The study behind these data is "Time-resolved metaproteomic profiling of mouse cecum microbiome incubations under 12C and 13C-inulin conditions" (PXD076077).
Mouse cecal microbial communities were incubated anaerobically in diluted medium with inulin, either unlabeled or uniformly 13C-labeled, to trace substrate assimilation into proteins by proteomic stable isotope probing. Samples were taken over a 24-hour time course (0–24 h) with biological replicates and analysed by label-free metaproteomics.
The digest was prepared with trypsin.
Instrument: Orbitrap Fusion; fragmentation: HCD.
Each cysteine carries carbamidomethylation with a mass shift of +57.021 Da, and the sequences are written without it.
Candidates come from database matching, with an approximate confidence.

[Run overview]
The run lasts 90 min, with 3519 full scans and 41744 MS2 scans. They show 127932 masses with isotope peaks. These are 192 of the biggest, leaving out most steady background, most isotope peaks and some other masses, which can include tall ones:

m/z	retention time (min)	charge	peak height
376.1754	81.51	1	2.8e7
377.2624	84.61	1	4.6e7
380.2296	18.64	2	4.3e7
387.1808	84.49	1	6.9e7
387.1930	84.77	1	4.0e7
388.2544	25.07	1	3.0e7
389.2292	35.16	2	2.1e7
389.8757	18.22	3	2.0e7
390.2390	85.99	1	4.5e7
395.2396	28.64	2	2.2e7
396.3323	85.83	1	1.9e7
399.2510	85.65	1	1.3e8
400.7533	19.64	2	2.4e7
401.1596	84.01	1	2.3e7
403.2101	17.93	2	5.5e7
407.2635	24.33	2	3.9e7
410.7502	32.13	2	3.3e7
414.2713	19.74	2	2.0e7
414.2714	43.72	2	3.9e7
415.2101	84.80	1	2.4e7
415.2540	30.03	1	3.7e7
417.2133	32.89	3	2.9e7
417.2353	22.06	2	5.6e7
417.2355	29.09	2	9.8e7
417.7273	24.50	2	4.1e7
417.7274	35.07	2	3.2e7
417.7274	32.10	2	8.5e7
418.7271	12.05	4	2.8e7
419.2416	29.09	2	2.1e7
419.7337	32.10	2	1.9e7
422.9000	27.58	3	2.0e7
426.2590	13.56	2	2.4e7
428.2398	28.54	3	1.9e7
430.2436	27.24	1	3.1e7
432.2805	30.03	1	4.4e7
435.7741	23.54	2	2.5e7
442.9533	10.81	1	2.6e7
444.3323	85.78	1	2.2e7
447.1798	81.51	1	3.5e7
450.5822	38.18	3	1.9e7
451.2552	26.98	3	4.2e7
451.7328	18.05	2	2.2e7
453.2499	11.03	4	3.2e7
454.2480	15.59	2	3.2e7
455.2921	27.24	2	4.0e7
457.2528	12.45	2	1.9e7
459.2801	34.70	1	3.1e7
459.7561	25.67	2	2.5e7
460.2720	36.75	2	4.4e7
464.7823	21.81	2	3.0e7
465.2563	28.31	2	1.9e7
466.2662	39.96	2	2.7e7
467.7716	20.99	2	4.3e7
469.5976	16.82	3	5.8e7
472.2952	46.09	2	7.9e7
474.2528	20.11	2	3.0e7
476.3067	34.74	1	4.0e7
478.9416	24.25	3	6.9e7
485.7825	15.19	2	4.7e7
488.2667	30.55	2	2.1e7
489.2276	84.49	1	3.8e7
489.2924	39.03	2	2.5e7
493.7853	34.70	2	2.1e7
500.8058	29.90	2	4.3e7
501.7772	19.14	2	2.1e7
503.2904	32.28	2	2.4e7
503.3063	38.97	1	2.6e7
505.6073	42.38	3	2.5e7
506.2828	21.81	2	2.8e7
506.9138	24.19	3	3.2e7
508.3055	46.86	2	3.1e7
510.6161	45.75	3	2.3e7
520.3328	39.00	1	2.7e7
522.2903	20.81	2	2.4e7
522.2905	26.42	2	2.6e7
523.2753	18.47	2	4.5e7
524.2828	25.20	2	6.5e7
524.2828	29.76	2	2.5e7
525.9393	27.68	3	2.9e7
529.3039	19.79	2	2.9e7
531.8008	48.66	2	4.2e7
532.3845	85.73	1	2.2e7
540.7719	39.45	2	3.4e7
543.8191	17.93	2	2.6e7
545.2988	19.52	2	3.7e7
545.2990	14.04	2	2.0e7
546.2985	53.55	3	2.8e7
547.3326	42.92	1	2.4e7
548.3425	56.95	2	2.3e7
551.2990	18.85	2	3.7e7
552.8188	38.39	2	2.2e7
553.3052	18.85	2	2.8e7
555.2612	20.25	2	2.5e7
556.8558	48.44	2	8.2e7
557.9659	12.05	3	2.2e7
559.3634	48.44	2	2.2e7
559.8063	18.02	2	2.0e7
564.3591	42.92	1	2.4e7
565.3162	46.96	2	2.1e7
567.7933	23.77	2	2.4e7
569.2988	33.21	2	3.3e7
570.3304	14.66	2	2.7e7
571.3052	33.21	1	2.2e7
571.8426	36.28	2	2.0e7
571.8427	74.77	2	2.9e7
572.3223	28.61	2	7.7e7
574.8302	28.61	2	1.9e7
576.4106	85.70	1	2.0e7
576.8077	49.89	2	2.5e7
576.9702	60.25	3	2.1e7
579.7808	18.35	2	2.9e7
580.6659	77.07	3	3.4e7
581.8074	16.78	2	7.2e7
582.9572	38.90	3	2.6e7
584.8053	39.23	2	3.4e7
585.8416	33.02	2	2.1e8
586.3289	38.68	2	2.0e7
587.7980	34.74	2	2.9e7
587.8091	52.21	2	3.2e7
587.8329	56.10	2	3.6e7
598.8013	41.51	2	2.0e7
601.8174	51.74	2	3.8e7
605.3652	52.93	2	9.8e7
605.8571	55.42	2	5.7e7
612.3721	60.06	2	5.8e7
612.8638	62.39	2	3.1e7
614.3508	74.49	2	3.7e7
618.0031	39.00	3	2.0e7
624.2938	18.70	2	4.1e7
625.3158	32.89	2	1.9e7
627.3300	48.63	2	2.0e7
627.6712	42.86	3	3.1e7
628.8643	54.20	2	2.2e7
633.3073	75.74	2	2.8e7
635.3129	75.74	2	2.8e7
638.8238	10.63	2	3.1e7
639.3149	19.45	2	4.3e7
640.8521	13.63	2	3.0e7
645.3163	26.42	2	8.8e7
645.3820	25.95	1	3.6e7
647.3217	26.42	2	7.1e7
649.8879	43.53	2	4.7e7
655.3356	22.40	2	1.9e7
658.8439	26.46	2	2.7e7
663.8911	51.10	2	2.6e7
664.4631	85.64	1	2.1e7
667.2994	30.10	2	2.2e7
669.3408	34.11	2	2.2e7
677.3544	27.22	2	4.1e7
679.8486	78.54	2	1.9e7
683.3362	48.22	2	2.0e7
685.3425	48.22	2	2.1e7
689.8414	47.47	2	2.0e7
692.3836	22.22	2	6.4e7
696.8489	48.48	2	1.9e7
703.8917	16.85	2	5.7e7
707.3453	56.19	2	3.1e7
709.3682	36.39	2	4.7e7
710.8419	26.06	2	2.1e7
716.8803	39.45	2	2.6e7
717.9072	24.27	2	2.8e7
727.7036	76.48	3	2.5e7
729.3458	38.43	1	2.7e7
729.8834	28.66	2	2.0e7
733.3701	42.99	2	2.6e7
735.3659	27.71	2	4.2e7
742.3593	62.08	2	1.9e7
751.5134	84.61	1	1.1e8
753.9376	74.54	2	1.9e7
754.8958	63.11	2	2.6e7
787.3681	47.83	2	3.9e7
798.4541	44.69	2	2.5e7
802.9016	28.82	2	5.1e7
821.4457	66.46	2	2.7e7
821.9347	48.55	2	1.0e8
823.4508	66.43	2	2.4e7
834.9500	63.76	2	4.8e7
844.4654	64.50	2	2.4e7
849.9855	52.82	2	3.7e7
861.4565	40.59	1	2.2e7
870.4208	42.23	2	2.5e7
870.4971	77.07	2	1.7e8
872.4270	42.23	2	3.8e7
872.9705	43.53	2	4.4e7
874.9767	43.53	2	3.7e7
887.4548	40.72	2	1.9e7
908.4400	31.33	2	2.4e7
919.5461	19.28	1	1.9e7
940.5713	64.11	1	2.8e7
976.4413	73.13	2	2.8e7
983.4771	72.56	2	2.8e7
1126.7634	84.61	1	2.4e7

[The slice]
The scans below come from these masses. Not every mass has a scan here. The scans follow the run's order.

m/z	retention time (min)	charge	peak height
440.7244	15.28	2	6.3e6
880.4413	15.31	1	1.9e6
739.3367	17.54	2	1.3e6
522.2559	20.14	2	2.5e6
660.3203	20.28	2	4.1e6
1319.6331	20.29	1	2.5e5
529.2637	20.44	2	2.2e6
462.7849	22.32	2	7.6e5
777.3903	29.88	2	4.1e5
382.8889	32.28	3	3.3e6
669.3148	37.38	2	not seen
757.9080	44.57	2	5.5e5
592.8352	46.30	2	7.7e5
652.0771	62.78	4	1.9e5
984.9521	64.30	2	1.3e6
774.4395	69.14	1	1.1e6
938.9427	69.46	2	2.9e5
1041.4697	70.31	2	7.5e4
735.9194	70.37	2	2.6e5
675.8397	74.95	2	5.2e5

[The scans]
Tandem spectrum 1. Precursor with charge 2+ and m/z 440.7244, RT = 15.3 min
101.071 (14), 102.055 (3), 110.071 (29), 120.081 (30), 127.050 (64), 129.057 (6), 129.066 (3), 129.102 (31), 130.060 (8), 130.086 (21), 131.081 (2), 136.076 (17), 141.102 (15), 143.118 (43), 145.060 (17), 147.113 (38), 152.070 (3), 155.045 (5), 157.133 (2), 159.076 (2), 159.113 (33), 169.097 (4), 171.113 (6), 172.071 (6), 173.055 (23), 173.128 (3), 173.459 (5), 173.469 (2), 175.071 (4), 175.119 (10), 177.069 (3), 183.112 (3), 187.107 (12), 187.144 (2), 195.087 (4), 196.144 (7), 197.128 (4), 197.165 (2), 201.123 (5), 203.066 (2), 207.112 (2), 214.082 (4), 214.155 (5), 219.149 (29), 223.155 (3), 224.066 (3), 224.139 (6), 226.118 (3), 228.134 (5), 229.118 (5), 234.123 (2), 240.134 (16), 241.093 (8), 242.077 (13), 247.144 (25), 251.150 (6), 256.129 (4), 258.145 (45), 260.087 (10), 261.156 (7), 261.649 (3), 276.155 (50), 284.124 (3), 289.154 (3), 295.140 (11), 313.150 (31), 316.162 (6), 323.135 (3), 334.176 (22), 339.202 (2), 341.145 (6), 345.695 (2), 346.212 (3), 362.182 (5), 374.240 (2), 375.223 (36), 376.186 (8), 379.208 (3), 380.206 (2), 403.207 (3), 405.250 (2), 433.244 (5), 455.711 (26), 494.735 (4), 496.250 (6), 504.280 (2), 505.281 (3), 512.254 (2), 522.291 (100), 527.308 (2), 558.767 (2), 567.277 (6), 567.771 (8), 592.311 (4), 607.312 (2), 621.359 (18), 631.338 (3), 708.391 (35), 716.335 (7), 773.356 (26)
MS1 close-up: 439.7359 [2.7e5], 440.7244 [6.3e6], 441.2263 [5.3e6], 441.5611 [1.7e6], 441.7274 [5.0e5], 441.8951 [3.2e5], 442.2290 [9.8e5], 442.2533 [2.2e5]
Best candidate: GDSVFVEK
Conf.: 0.95
Ions assigned: y1 +K at 147.113 | y2 +E at 276.155 | y3 +V at 375.223 | y4 +F at 522.291 | y4^2 at 261.649 | y5 +V at 621.359 | y6 +S at 708.391 | b2 +GD at 173.055 | b3 +S at 260.087 | y1-H2O at 129.102 | y1-NH3 at 130.086 | y2-H2O at 258.145 | y4-H2O at 504.280 | y6-H2O^2 at 345.695 | y7-H2O^2 at 403.207 | b2-H2O at 155.045 | b3-H2O at 242.077 | b4-H2O at 341.145 | a2 at 145.060 | internal SVF at 334.176 | internal VFV at 346.212 | internal FVE at 376.186 | internal SVFV at 433.244 | E immonium at 102.055 | F immonium at 120.081

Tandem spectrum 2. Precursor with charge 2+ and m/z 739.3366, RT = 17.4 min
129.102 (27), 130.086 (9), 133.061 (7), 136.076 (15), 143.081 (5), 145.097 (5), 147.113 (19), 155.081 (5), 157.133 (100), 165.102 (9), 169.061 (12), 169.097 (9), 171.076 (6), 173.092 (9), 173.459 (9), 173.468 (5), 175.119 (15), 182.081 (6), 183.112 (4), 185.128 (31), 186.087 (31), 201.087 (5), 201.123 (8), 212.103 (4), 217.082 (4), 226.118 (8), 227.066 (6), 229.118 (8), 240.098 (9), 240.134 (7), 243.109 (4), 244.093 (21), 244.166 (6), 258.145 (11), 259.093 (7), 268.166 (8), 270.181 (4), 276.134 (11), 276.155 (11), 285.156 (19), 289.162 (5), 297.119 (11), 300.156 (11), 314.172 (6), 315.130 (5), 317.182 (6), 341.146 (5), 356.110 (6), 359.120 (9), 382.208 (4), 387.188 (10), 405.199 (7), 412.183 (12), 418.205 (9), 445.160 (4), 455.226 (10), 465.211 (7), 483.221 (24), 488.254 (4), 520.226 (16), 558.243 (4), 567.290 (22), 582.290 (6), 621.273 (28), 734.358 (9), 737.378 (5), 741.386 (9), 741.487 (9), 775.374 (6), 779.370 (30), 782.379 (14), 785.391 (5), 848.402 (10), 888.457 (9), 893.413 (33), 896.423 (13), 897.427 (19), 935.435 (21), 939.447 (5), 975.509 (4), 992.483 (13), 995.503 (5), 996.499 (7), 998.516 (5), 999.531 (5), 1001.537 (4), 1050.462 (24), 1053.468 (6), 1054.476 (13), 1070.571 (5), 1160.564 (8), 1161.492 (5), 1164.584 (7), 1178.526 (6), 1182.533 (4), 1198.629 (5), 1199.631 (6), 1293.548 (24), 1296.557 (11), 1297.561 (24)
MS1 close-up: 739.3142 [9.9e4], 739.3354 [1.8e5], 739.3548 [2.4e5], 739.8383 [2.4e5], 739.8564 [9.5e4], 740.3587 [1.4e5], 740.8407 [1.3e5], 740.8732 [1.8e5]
Best candidate: AIDQDSNLTDEEK
Conf.: 0.99
Ions assigned: y1 +K at 147.113 | y2 +E at 276.155 | y3 +E at 405.199 | y4 +D at 520.226 | y5 +T at 621.273 | y6 +L at 734.358 | y7 +N at 848.402 | y8 +S at 935.435 | y9 +D at 1050.462 | y10 +Q at 1178.526 | y11 +D at 1293.548 | b2 +AI at 185.128 | b3 +D at 300.156 | y1-H2O at 129.102 | y1-NH3 at 130.086 | y2-H2O at 258.145 | y3-H2O at 387.188 | y10-NH3 at 1161.492 | a2 at 157.133 | internal DQD at 359.120

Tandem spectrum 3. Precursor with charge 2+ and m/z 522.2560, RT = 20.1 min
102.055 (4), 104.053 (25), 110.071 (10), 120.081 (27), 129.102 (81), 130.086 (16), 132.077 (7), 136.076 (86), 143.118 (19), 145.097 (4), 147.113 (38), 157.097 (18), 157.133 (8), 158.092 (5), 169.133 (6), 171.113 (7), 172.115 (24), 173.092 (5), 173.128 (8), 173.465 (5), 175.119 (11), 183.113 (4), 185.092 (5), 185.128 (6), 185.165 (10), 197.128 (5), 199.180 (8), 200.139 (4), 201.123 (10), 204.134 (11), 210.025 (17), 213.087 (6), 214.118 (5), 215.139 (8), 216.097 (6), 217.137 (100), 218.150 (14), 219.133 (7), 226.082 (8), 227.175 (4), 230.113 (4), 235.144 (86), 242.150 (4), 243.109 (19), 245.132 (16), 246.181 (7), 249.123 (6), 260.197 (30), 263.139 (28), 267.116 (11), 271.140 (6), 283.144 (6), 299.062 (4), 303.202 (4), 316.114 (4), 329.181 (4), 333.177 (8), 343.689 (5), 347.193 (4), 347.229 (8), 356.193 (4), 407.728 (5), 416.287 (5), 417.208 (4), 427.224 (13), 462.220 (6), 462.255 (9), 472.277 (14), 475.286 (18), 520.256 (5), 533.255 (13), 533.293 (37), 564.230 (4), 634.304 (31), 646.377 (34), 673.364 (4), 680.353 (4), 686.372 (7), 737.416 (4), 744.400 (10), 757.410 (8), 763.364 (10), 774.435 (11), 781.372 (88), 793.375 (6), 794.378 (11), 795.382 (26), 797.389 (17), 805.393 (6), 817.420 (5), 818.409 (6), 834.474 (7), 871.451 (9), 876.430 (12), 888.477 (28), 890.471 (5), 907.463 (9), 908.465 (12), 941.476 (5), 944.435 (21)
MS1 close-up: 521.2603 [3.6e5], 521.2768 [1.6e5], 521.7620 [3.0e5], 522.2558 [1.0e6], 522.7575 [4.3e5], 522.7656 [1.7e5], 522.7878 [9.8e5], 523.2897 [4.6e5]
Best candidate: VYFTAEDAK
Conf.: 0.99
Ions assigned: y1 +K at 147.113 | y2 +A at 218.150 | y3 +D at 333.177 | y4 +E at 462.220 | y5 +A at 533.255 | y6 +T at 634.304 | y7 +F at 781.372 | y8 +Y at 944.435 | b2 +VY at 263.139 | y1-H2O at 129.102 | y1-NH3 at 130.086 | y2-H2O at 200.139 | y2-NH3 at 201.123 | y7-H2O at 763.364 | b2-H2O at 245.132 | a2 at 235.144 | internal AED at 316.114 | E immonium at 102.055 | F immonium at 120.081 | Y immonium at 136.076
Probable second peptide in the scan: GVNQLADTVK, charge 2, m/z 522.79; its peaks: b2 at 157.097 | y2 at 246.181 | b3 at 271.140 | y3 at 347.229 | y4 at 462.255 | y5 at 533.293 | y6 at 646.377 | y7 at 774.435 | y8 at 888.477

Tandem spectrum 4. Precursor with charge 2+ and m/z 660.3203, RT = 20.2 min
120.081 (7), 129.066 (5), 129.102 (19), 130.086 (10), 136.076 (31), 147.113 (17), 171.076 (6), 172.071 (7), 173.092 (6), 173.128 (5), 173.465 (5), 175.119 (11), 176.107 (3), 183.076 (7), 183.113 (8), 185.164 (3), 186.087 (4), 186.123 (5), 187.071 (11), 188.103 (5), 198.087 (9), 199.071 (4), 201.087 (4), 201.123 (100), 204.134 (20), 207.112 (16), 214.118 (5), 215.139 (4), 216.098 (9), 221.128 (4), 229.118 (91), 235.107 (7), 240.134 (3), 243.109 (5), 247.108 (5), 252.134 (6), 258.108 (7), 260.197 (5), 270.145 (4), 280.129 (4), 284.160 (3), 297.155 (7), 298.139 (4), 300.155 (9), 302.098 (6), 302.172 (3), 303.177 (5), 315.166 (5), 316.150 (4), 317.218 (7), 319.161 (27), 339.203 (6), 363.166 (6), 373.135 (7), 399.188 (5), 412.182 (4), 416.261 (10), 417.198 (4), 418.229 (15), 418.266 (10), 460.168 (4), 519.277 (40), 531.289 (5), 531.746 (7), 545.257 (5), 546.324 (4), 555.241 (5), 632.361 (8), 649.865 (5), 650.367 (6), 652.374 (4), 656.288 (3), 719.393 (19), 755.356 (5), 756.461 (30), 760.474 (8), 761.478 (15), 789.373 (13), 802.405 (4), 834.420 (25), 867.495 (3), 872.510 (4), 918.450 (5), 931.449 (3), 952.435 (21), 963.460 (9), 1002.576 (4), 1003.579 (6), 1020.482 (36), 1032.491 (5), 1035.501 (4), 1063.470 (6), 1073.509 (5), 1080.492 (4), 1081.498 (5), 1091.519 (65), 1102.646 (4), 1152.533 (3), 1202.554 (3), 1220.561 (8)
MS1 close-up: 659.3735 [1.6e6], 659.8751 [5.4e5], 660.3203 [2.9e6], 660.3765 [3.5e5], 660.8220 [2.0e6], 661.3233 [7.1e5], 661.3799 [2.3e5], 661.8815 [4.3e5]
Best candidate: VEAGEDSITVDGK
Conf.: 0.99
Ions assigned: y1 +K at 147.113 | y2 +G at 204.134 | y3 +D at 319.161 | y4 +V at 418.229 | y5 +T at 519.277 | y6 +I at 632.361 | y7 +S at 719.393 | y8 +D at 834.420 | y9 +E at 963.460 | y10 +G at 1020.482 | y11 +A at 1091.519 | y12 +E at 1220.561 | b2 +VE at 229.118 | b3 +A at 300.155 | y1-H2O at 129.102 | y1-NH3 at 130.086 | y2-H2O at 186.123 | y11-H2O at 1073.509 | y12-H2O at 1202.554 | a2 at 201.123 | internal AG at 129.066 | internal EA-CO at 173.092 | internal EA-H2O at 183.076 | internal GE at 187.071 | internal EA at 201.087 | internal IT at 215.139 | internal EAG at 258.108 | internal SIT-H2O at 284.160 | internal DSI-H2O at 298.139 | internal GED at 302.098 | internal SIT at 302.172 | internal DSI at 316.150 | internal AGED at 373.135 | internal DSIT at 417.198

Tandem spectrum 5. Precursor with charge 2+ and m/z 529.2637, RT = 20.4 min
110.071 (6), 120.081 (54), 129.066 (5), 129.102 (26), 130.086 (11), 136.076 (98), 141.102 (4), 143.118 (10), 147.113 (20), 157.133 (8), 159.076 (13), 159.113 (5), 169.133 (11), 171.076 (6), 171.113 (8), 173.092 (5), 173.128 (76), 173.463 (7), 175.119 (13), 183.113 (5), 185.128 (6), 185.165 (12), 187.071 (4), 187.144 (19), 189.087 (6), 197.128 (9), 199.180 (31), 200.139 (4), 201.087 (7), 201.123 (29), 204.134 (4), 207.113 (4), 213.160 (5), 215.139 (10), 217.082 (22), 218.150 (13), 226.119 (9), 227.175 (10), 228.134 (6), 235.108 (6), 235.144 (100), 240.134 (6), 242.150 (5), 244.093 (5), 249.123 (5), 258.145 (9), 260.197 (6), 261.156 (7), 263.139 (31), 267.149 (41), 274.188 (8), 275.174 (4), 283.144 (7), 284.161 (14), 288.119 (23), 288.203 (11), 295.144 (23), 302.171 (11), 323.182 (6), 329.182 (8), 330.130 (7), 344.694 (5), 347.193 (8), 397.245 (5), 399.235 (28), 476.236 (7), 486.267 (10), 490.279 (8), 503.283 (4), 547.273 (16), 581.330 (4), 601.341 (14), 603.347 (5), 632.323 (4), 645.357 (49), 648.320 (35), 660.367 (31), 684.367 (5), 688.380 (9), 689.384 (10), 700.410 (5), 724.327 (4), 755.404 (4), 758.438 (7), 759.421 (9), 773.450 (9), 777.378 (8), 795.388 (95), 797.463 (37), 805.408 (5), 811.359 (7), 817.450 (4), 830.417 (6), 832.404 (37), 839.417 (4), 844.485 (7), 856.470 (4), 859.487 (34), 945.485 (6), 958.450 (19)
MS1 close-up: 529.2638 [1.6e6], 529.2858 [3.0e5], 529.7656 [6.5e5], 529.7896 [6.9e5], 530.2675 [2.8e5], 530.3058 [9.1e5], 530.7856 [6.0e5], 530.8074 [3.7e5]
Best candidate: unknown

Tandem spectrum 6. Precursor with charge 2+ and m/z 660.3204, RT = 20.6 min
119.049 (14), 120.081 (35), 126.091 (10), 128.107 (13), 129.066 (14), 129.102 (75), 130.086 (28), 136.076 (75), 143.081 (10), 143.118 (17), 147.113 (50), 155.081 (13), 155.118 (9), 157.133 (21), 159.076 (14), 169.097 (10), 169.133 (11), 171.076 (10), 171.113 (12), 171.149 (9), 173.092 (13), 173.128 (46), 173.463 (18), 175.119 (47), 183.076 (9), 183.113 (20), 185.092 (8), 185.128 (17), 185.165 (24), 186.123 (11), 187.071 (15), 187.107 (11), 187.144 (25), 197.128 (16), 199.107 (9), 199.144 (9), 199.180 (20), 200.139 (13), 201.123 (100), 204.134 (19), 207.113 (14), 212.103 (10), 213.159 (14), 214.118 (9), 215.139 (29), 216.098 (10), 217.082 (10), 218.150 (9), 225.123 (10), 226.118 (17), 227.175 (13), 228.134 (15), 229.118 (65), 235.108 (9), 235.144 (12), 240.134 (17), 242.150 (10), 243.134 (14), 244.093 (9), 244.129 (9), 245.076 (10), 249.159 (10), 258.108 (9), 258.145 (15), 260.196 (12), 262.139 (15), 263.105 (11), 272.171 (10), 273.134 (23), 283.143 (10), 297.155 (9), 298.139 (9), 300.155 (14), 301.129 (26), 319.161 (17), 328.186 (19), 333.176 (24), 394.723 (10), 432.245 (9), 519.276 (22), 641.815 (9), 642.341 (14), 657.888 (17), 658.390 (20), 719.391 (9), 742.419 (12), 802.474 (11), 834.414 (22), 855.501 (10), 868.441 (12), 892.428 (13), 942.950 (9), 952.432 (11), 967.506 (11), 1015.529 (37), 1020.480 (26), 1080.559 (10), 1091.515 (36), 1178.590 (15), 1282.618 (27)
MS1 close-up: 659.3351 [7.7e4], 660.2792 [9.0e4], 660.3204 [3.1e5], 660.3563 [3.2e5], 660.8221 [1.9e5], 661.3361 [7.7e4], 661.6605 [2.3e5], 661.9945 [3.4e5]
Same precursor as scan 4 and at about the same time. The peaks in common include scan 4's y1, y2, y3, y5, y7, y8, y10 and y11.
Best candidate: VEAGEDSITVDGK
Conf.: 0.99
Ions assigned: y1 +K at 147.113 | y2 +G at 204.134 | y3 +D at 319.161 | y5 +TV at 519.276 | y7 +SI at 719.391 | y8 +D at 834.414 | y10 +GE at 1020.480 | y11 +A at 1091.515 | b2 +VE at 229.118 | b3 +A at 300.155 | y1-H2O at 129.102 | y1-NH3 at 130.086 | y2-H2O at 186.123 | y2-NH3 at 187.107 | a2 at 201.123 | internal EAG at 258.108

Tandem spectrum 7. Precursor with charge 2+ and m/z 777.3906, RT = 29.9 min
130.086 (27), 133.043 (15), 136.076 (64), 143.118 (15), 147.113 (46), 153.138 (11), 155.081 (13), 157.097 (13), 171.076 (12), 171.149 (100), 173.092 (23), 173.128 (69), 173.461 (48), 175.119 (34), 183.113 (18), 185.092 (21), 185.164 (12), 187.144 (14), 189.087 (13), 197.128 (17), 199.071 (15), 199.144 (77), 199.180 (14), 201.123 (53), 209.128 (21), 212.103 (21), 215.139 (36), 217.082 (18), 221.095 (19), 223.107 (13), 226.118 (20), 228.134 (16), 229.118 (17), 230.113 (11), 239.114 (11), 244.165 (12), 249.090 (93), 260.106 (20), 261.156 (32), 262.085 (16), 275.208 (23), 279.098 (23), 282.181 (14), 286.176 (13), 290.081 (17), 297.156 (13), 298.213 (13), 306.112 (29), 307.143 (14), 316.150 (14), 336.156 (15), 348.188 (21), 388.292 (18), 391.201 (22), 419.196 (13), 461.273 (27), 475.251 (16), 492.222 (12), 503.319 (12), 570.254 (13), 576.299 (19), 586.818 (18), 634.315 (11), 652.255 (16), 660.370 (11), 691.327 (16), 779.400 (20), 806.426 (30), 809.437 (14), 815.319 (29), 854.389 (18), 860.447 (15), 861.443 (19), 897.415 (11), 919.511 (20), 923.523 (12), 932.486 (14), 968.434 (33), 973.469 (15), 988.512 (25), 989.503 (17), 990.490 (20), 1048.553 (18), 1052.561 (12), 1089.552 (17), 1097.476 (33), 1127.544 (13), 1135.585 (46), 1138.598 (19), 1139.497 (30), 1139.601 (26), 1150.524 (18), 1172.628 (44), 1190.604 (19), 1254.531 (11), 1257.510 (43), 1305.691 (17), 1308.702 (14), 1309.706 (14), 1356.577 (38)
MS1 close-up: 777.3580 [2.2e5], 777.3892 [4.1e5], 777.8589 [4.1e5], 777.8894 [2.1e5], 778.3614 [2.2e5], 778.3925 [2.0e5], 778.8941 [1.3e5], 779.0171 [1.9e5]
Best candidate: M[Oxidation]TGLSELSTDDLKK
Conf.: 0.99
Ions assigned: y1 +K at 147.113 | y2 +K at 275.208 | y3 +L at 388.292 | y4 +D at 503.319 | y7 +STD at 806.426 | y8 +L at 919.511 | y9 +E at 1048.553 | y10 +S at 1135.585 | y12 +GL at 1305.691 | b2 +M[Oxidation]T at 249.090 | b3 +G at 306.112 | b4 +L at 419.196 | y1-NH3 at 130.086 | b2-CH4SO at 185.092 | a2 at 221.095 | a4 at 391.201

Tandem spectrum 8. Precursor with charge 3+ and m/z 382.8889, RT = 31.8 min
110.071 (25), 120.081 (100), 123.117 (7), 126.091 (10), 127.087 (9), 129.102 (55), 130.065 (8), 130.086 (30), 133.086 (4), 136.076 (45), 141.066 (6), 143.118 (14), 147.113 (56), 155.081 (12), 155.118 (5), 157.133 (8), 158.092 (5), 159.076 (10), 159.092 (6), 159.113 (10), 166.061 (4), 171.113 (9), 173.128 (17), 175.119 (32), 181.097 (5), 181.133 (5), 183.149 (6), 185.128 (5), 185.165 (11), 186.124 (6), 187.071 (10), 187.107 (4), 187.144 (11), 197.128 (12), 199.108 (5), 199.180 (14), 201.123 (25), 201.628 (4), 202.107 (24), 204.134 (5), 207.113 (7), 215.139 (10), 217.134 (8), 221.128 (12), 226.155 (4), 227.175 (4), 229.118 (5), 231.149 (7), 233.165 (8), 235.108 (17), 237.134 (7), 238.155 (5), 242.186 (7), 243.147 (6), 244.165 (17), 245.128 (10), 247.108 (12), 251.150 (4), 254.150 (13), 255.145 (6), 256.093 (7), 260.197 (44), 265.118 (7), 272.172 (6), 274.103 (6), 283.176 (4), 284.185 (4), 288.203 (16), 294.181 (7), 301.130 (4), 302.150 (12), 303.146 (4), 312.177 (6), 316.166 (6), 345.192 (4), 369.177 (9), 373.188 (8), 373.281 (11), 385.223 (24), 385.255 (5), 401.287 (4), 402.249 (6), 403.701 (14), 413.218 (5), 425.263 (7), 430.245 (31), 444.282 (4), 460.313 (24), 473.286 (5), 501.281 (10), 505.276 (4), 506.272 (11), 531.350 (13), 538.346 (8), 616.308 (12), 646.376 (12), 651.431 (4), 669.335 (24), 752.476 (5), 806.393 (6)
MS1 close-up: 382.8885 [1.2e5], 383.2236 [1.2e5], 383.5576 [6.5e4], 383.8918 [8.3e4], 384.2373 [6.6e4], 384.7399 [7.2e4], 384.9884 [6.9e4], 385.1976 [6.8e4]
Best candidate: KGPFADASLLK
Conf.: 0.75
Alternatives: KGPFADASILK, probability 0.20
These differ only by I and L, which have the same mass.
Ions assigned for the leading candidate: y1 +K at 147.113 | y2 +L at 260.197 | y3 +L at 373.281 | y3^2 at 187.144 | y4 +S at 460.313 | y5 +A at 531.350 | y6 +D at 646.376 | b2 +KG at 186.124 | b3 +P at 283.176 | b4 +F at 430.245 | b5 +A at 501.281 | b6 +D at 616.308 | y1-H2O at 129.102 | y1-NH3 at 130.086 | y2-H2O at 242.186 | b3-H2O^2 at 133.086 | b4-NH3 at 413.218 | b4-NH3^2 at 207.113 | b7-H2O at 669.335 | a4 at 402.249 | a5 at 473.286 | internal DAS-H2O at 256.093 | internal DAS at 274.103 | internal GPF at 302.150 | internal PFA at 316.166 | internal GPFA at 373.188 | F immonium at 120.081

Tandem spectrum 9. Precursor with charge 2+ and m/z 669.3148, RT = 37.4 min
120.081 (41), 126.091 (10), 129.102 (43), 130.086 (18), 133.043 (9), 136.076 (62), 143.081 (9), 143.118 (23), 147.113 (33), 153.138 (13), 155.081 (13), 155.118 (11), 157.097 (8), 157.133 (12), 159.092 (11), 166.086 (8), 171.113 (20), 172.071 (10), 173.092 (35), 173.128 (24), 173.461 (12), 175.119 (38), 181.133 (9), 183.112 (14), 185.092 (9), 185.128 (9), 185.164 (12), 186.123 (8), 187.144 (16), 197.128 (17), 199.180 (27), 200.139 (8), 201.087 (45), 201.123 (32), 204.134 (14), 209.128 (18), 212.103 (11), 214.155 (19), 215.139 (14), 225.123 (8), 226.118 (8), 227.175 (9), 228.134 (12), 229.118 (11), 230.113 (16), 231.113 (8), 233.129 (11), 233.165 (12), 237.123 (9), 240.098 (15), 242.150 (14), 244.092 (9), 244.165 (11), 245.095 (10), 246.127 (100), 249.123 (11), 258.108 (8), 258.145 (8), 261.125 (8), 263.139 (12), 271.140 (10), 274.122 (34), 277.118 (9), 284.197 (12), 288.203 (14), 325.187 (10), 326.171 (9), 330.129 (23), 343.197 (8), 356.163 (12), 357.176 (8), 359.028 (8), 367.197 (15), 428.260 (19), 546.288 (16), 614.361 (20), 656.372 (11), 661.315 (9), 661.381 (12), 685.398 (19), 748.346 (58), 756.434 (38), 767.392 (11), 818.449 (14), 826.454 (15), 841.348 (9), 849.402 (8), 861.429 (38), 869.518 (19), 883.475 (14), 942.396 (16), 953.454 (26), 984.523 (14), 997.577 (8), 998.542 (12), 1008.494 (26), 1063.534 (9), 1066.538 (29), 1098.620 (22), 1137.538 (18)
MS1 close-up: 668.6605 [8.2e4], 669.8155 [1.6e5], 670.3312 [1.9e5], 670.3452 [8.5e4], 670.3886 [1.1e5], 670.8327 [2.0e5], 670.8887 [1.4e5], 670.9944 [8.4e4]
Best candidate: AEEFISDEEIR
Conf.: 0.99
Ions assigned: y1 +R at 175.119 | y2 +I at 288.203 | y4 +EE at 546.288 | y5 +D at 661.315 | y6 +S at 748.346 | y7 +I at 861.429 | y8 +F at 1008.494 | y9 +E at 1137.538 | b2 +AE at 201.087 | b3 +E at 330.129 | a2 at 173.092 | F immonium at 120.081

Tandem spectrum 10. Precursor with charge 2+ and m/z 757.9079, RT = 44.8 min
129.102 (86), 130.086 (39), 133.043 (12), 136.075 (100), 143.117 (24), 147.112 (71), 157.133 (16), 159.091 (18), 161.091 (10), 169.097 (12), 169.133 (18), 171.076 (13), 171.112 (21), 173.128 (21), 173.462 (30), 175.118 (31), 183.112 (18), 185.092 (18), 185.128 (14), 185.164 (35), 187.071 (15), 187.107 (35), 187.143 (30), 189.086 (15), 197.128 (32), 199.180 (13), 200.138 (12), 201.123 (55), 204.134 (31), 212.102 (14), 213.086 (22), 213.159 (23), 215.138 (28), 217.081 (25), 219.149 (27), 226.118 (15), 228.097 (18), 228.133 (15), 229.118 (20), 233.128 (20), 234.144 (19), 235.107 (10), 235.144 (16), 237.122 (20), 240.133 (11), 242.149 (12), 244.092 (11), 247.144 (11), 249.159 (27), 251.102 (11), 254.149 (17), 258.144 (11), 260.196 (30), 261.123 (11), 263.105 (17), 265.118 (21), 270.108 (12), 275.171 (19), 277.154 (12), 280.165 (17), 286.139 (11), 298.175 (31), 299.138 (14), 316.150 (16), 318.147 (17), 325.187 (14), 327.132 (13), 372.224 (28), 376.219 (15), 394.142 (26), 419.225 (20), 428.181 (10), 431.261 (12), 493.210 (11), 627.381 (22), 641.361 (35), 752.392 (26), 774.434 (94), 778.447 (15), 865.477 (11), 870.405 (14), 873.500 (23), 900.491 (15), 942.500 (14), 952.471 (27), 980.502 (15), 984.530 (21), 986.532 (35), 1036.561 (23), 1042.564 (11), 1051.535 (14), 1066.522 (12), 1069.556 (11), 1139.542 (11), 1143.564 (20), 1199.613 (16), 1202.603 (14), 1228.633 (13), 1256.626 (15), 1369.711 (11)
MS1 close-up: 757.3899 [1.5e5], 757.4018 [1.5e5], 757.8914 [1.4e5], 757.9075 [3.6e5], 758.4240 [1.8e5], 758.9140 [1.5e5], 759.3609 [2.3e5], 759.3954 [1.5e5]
Best candidate: LTTYYVPTSLTQK
Conf.: 0.99
Ions assigned: y1 +K at 147.112 | y2 +Q at 275.171 | y3 +T at 376.219 | y7 at 774.434 | y8 +V at 873.500 | y9 +Y at 1036.561 | b2 +LT at 215.138 | y1-H2O at 129.102 | y1-NH3 at 130.086 | y2-NH3 at 258.144 | b2-H2O at 197.128 | b3-H2O at 298.175 | a2 at 187.143 | internal PTS at 286.139 | internal TYY at 428.181 | Y immonium at 136.075

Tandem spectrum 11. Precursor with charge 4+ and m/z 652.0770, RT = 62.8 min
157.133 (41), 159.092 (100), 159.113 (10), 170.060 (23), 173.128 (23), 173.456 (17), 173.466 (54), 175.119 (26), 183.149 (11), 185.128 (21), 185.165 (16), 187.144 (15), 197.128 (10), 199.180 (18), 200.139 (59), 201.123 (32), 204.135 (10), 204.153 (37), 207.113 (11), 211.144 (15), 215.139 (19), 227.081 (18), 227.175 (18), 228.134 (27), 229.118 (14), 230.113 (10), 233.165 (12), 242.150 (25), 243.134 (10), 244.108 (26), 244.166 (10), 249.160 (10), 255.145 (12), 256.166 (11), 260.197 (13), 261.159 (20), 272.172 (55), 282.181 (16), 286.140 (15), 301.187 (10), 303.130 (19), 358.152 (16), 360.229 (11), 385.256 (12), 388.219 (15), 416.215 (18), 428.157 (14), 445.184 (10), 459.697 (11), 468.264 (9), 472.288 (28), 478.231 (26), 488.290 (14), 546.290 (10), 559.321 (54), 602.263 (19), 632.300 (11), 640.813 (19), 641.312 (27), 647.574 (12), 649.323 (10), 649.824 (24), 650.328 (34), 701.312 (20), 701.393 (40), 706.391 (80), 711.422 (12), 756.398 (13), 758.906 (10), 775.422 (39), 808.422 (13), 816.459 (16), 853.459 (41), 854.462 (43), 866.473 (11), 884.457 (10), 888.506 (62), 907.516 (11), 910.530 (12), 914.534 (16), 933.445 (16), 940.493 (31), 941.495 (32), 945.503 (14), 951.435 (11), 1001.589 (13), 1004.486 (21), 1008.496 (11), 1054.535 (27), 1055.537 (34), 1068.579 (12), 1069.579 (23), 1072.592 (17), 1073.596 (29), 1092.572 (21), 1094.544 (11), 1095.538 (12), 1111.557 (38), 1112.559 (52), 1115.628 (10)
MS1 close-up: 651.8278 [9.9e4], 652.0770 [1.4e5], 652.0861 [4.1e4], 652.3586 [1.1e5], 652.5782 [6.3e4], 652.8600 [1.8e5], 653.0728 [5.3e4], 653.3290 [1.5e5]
Best candidate: DGIHWDINHDPIVFEGEKDVIR isolated at M+1
Conf.: 0.90
Ions assigned: y1 +R at 175.119 | y7 at 816.459 | y8 +E at 945.503 | y9 +F at 1092.572 | y12^2 +PIV at 701.393 | y13^2 +D at 758.906 | y15^2 +NH at 884.457 | b3 +DGI at 286.140 | b8 at 951.435 | b10^2 +HD at 602.263 | precursor-NH3^4 at 647.574 | W immonium at 159.092

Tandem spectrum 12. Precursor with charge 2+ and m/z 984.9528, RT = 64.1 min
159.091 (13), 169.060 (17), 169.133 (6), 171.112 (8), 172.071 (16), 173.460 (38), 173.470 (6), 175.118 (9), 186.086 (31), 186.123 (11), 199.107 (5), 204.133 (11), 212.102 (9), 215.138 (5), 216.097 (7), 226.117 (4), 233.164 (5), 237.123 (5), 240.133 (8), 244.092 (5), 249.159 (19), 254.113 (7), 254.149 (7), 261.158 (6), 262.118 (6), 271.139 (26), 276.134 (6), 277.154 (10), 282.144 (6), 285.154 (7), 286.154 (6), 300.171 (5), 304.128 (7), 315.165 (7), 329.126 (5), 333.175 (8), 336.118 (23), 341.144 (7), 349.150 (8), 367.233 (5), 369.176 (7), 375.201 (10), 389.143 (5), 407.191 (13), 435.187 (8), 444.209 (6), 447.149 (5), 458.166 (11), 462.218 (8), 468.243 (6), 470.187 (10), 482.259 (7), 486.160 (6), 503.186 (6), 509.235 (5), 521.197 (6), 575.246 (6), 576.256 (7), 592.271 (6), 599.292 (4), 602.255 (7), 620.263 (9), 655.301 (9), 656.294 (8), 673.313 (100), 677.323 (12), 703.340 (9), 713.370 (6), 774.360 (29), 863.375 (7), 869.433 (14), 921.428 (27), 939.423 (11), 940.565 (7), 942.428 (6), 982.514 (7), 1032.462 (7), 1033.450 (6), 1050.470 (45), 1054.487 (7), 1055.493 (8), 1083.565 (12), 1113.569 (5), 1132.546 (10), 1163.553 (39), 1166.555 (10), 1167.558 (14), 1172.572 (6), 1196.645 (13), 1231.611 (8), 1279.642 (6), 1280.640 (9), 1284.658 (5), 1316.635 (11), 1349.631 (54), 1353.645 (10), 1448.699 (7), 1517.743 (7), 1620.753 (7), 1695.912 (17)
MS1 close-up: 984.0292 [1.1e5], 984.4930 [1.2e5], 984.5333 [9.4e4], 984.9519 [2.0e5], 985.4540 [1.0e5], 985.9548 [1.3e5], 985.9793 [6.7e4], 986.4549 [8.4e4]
Best candidate: GQYGDVWIEFTPNEEGK
Conf.: 0.99
Ions assigned: y2 +GK at 204.133 | y3 +E at 333.175 | y4 +E at 462.218 | y5 +N at 576.256 | y6 +P at 673.313 | y7 +T at 774.360 | y8 +F at 921.428 | y9 +E at 1050.470 | y10 +I at 1163.553 | y11 +W at 1349.631 | y12 +V at 1448.699 | y14 +GD at 1620.753 | b2 +GQ at 186.086 | b3 +Y at 349.150 | b5 +GD at 521.197 | b6 +V at 620.263 | y2-H2O at 186.123 | y3-H2O at 315.165 | y4-H2O at 444.209 | y6-H2O at 655.301 | y9-H2O at 1032.462 | y9-NH3 at 1033.450 | b2-NH3 at 169.060 | b4-NH3 at 389.143 | b5-H2O at 503.186 | b6-H2O at 602.255 | a6 at 592.271 | internal TP-CO at 171.112 | internal TP at 199.107 | internal PN at 212.102 | internal NE-CO at 216.097 | internal NE at 244.092 | internal VW at 286.154 | internal WI at 300.171 | internal YGD at 336.118 | internal PNE at 341.144 | internal YGDV at 435.187 | internal PNEE at 470.187 | W immonium at 159.091

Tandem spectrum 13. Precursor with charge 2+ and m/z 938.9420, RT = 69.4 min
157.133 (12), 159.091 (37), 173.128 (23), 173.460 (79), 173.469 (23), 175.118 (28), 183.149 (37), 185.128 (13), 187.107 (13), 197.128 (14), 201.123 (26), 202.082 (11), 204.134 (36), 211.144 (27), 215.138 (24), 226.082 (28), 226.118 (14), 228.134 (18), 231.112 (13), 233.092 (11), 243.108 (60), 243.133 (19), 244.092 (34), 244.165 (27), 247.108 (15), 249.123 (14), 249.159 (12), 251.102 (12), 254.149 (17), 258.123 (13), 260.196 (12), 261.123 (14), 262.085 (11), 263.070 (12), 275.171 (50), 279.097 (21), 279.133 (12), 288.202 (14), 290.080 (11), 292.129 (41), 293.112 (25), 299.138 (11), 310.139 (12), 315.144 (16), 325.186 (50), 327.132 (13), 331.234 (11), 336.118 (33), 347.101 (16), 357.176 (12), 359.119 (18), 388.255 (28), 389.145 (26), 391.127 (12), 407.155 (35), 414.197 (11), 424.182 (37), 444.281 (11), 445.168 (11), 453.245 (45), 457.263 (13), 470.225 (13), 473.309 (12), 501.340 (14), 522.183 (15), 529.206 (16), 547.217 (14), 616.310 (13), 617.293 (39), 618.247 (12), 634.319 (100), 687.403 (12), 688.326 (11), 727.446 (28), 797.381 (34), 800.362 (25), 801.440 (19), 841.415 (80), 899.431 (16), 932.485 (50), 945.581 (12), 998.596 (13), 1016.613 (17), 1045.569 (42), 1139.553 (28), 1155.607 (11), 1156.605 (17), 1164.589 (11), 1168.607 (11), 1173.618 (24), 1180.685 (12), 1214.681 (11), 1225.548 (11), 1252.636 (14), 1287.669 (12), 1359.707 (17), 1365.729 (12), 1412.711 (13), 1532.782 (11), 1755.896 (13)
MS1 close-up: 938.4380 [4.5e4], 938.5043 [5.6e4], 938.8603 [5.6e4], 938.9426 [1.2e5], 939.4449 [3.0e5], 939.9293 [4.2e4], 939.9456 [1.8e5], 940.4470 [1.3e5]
Best candidate: DM[Oxidation]QATFYIDEENLLR isolated at M+3
Conf.: 0.35
Ions assigned: y1 +R at 175.118 | y2 +L at 288.202 | y9 at 1164.589 | y11 +TF at 1412.711 | b2 +DM[Oxidation] at 263.070 | b3 +Q at 391.127 | b3-CH4SO at 327.132

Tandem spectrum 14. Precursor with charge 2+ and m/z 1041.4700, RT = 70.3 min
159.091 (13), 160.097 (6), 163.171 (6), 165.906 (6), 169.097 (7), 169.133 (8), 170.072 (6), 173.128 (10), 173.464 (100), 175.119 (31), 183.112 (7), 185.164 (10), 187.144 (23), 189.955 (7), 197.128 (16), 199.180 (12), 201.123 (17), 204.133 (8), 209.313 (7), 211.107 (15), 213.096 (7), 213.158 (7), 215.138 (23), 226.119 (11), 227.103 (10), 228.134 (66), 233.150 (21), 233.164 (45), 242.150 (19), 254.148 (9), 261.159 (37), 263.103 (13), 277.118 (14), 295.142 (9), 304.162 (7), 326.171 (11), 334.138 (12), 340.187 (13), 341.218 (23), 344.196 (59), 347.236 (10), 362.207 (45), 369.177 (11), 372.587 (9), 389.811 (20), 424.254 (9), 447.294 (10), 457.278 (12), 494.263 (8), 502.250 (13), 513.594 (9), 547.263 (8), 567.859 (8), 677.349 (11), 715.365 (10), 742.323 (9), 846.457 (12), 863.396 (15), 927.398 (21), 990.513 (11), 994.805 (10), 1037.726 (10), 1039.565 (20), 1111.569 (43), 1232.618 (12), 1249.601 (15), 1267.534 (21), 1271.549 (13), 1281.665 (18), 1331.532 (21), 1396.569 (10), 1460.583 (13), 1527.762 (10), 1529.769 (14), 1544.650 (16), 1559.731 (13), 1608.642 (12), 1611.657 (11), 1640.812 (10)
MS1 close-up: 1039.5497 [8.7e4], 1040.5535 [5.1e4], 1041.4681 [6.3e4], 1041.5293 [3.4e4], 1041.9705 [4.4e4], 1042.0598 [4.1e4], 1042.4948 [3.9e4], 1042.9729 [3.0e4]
Best candidate: FITIFEGMTDNAYM[Oxidation]QER
Conf.: 0.95
Ions assigned: y1 +R at 175.119 | y2 +E at 304.162 | y5 +YM[Oxidation]Q at 742.323 | y7 +NA at 927.398 | y11 at 1331.532 | y12 +E at 1460.583 | b2 +FI at 261.159 | b3 +T at 362.207 | y7-CH4SO at 863.396 | y11-CH4SO at 1267.534 | b3-H2O at 344.196 | b4-H2O at 457.278 | a2 at 233.164 | internal FEG at 334.138

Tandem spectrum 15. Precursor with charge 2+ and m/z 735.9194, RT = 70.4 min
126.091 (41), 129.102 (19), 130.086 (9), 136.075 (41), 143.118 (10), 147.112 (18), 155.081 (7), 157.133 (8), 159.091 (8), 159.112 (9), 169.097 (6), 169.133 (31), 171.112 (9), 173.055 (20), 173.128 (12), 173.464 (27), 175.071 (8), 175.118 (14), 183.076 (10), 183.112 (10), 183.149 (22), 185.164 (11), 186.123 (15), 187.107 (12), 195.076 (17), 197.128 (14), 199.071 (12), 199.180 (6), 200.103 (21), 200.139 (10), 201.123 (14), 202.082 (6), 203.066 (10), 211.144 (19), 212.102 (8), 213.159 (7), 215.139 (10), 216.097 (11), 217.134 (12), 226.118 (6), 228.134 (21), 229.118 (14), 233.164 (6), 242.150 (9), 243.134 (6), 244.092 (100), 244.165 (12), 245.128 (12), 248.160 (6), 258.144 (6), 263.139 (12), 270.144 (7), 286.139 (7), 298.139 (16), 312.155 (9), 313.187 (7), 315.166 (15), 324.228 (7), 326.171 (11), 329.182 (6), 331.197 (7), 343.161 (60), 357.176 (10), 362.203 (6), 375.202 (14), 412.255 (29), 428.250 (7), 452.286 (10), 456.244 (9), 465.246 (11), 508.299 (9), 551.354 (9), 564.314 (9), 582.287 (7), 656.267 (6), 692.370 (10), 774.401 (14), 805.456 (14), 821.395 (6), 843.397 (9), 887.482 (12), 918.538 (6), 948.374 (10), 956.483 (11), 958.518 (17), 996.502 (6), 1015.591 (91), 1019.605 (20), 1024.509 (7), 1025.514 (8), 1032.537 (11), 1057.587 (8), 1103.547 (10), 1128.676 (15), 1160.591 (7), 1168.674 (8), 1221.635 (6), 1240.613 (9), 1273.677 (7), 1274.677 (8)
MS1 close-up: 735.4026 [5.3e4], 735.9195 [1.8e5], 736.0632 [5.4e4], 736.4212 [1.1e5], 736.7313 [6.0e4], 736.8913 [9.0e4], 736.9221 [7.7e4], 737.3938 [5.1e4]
Best candidate: DGAVLPIIQVNGFK
Conf.: 0.99
Ions assigned: y1 +K at 147.112 | y4 +NGF at 465.246 | y5 +V at 564.314 | y6 +Q at 692.370 | y7 +I at 805.456 | y8 +I at 918.538 | y9 +P at 1015.591 | y9^2 at 508.299 | y10 +L at 1128.676 | b2 +DG at 173.055 | b3 +A at 244.092 | b4 +V at 343.161 | b5 +L at 456.244 | y1-H2O at 129.102 | y1-NH3 at 130.086 | a3 at 216.097 | a4 at 315.166 | a5 at 428.250 | internal GAV at 228.134 | internal LPI at 324.228 | internal PIIQ at 452.286 | internal PIIQV at 551.354

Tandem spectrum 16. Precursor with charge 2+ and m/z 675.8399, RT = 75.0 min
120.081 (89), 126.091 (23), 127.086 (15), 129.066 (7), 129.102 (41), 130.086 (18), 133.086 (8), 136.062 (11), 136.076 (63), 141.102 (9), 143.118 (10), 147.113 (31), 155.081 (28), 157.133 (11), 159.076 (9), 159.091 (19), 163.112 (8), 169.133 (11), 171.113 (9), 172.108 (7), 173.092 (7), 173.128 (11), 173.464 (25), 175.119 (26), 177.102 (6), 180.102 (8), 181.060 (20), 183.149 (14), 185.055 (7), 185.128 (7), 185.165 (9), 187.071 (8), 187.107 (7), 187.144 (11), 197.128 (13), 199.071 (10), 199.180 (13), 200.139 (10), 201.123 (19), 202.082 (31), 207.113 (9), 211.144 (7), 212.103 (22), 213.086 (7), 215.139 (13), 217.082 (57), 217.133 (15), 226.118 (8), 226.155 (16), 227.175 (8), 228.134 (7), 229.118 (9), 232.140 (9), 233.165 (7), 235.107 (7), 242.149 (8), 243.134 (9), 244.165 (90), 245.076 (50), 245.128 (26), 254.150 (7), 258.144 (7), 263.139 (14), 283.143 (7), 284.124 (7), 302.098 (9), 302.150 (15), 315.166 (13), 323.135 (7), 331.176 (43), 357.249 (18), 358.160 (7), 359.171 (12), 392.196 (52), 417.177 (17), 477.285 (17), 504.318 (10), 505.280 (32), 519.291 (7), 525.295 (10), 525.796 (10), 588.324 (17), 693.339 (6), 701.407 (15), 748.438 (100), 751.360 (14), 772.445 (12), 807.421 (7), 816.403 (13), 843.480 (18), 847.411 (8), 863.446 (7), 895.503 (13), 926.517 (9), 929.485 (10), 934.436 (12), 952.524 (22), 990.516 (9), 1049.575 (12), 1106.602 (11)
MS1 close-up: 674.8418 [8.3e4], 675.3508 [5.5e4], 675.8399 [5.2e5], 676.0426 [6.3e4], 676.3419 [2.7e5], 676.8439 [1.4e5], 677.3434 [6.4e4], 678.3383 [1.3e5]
Best candidate: DEGPGFPFFLPK
Conf.: 0.99
Ions assigned: y1 +K at 147.113 | y2 +P at 244.165 | y3 +L at 357.249 | y4 +F at 504.318 | y6 +PF at 748.438 | y7 +F at 895.503 | y8 +G at 952.524 | y9 +P at 1049.575 | y9^2 at 525.295 | y10 +G at 1106.602 | b2 +DE at 245.076 | b3 +G at 302.098 | y1-H2O at 129.102 | y1-NH3 at 130.086 | y2-H2O at 226.155 | a2 at 217.082 | internal GPG at 212.103 | internal EGP at 284.124 | internal PGF at 302.150 | internal GPGF at 359.171 | internal FPF at 392.196 | internal PFFL at 505.280 | internal PGFPFF at 693.339 | F immonium at 120.081 | y9^2 isotope at 525.796

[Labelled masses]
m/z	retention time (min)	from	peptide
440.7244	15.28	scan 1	GDSVFVEK
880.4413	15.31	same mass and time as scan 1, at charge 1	GDSVFVEK
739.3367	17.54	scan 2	AIDQDSNLTDEEK
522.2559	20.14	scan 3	VYFTAEDAK
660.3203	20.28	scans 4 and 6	VEAGEDSITVDGK
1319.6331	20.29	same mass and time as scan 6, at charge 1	VEAGEDSITVDGK
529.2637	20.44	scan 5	unknown
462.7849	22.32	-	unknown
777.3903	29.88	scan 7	M[Oxidation]TGLSELSTDDLKK
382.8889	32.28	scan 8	KGPFADASLLK (I or L uncertain)
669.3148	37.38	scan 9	AEEFISDEEIR
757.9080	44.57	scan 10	LTTYYVPTSLTQK
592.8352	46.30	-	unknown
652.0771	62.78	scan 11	DGIHWDINHDPIVFEGEKDVIR isolated at M+1
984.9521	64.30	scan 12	GQYGDVWIEFTPNEEGK
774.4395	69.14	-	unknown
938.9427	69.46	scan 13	DM[Oxidation]QATFYIDEENLLR isolated at M+3 (only a guess)
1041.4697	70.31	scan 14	FITIFEGMTDNAYM[Oxidation]QER
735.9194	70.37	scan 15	DGAVLPIIQVNGFK
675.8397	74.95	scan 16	DEGPGFPFFLPK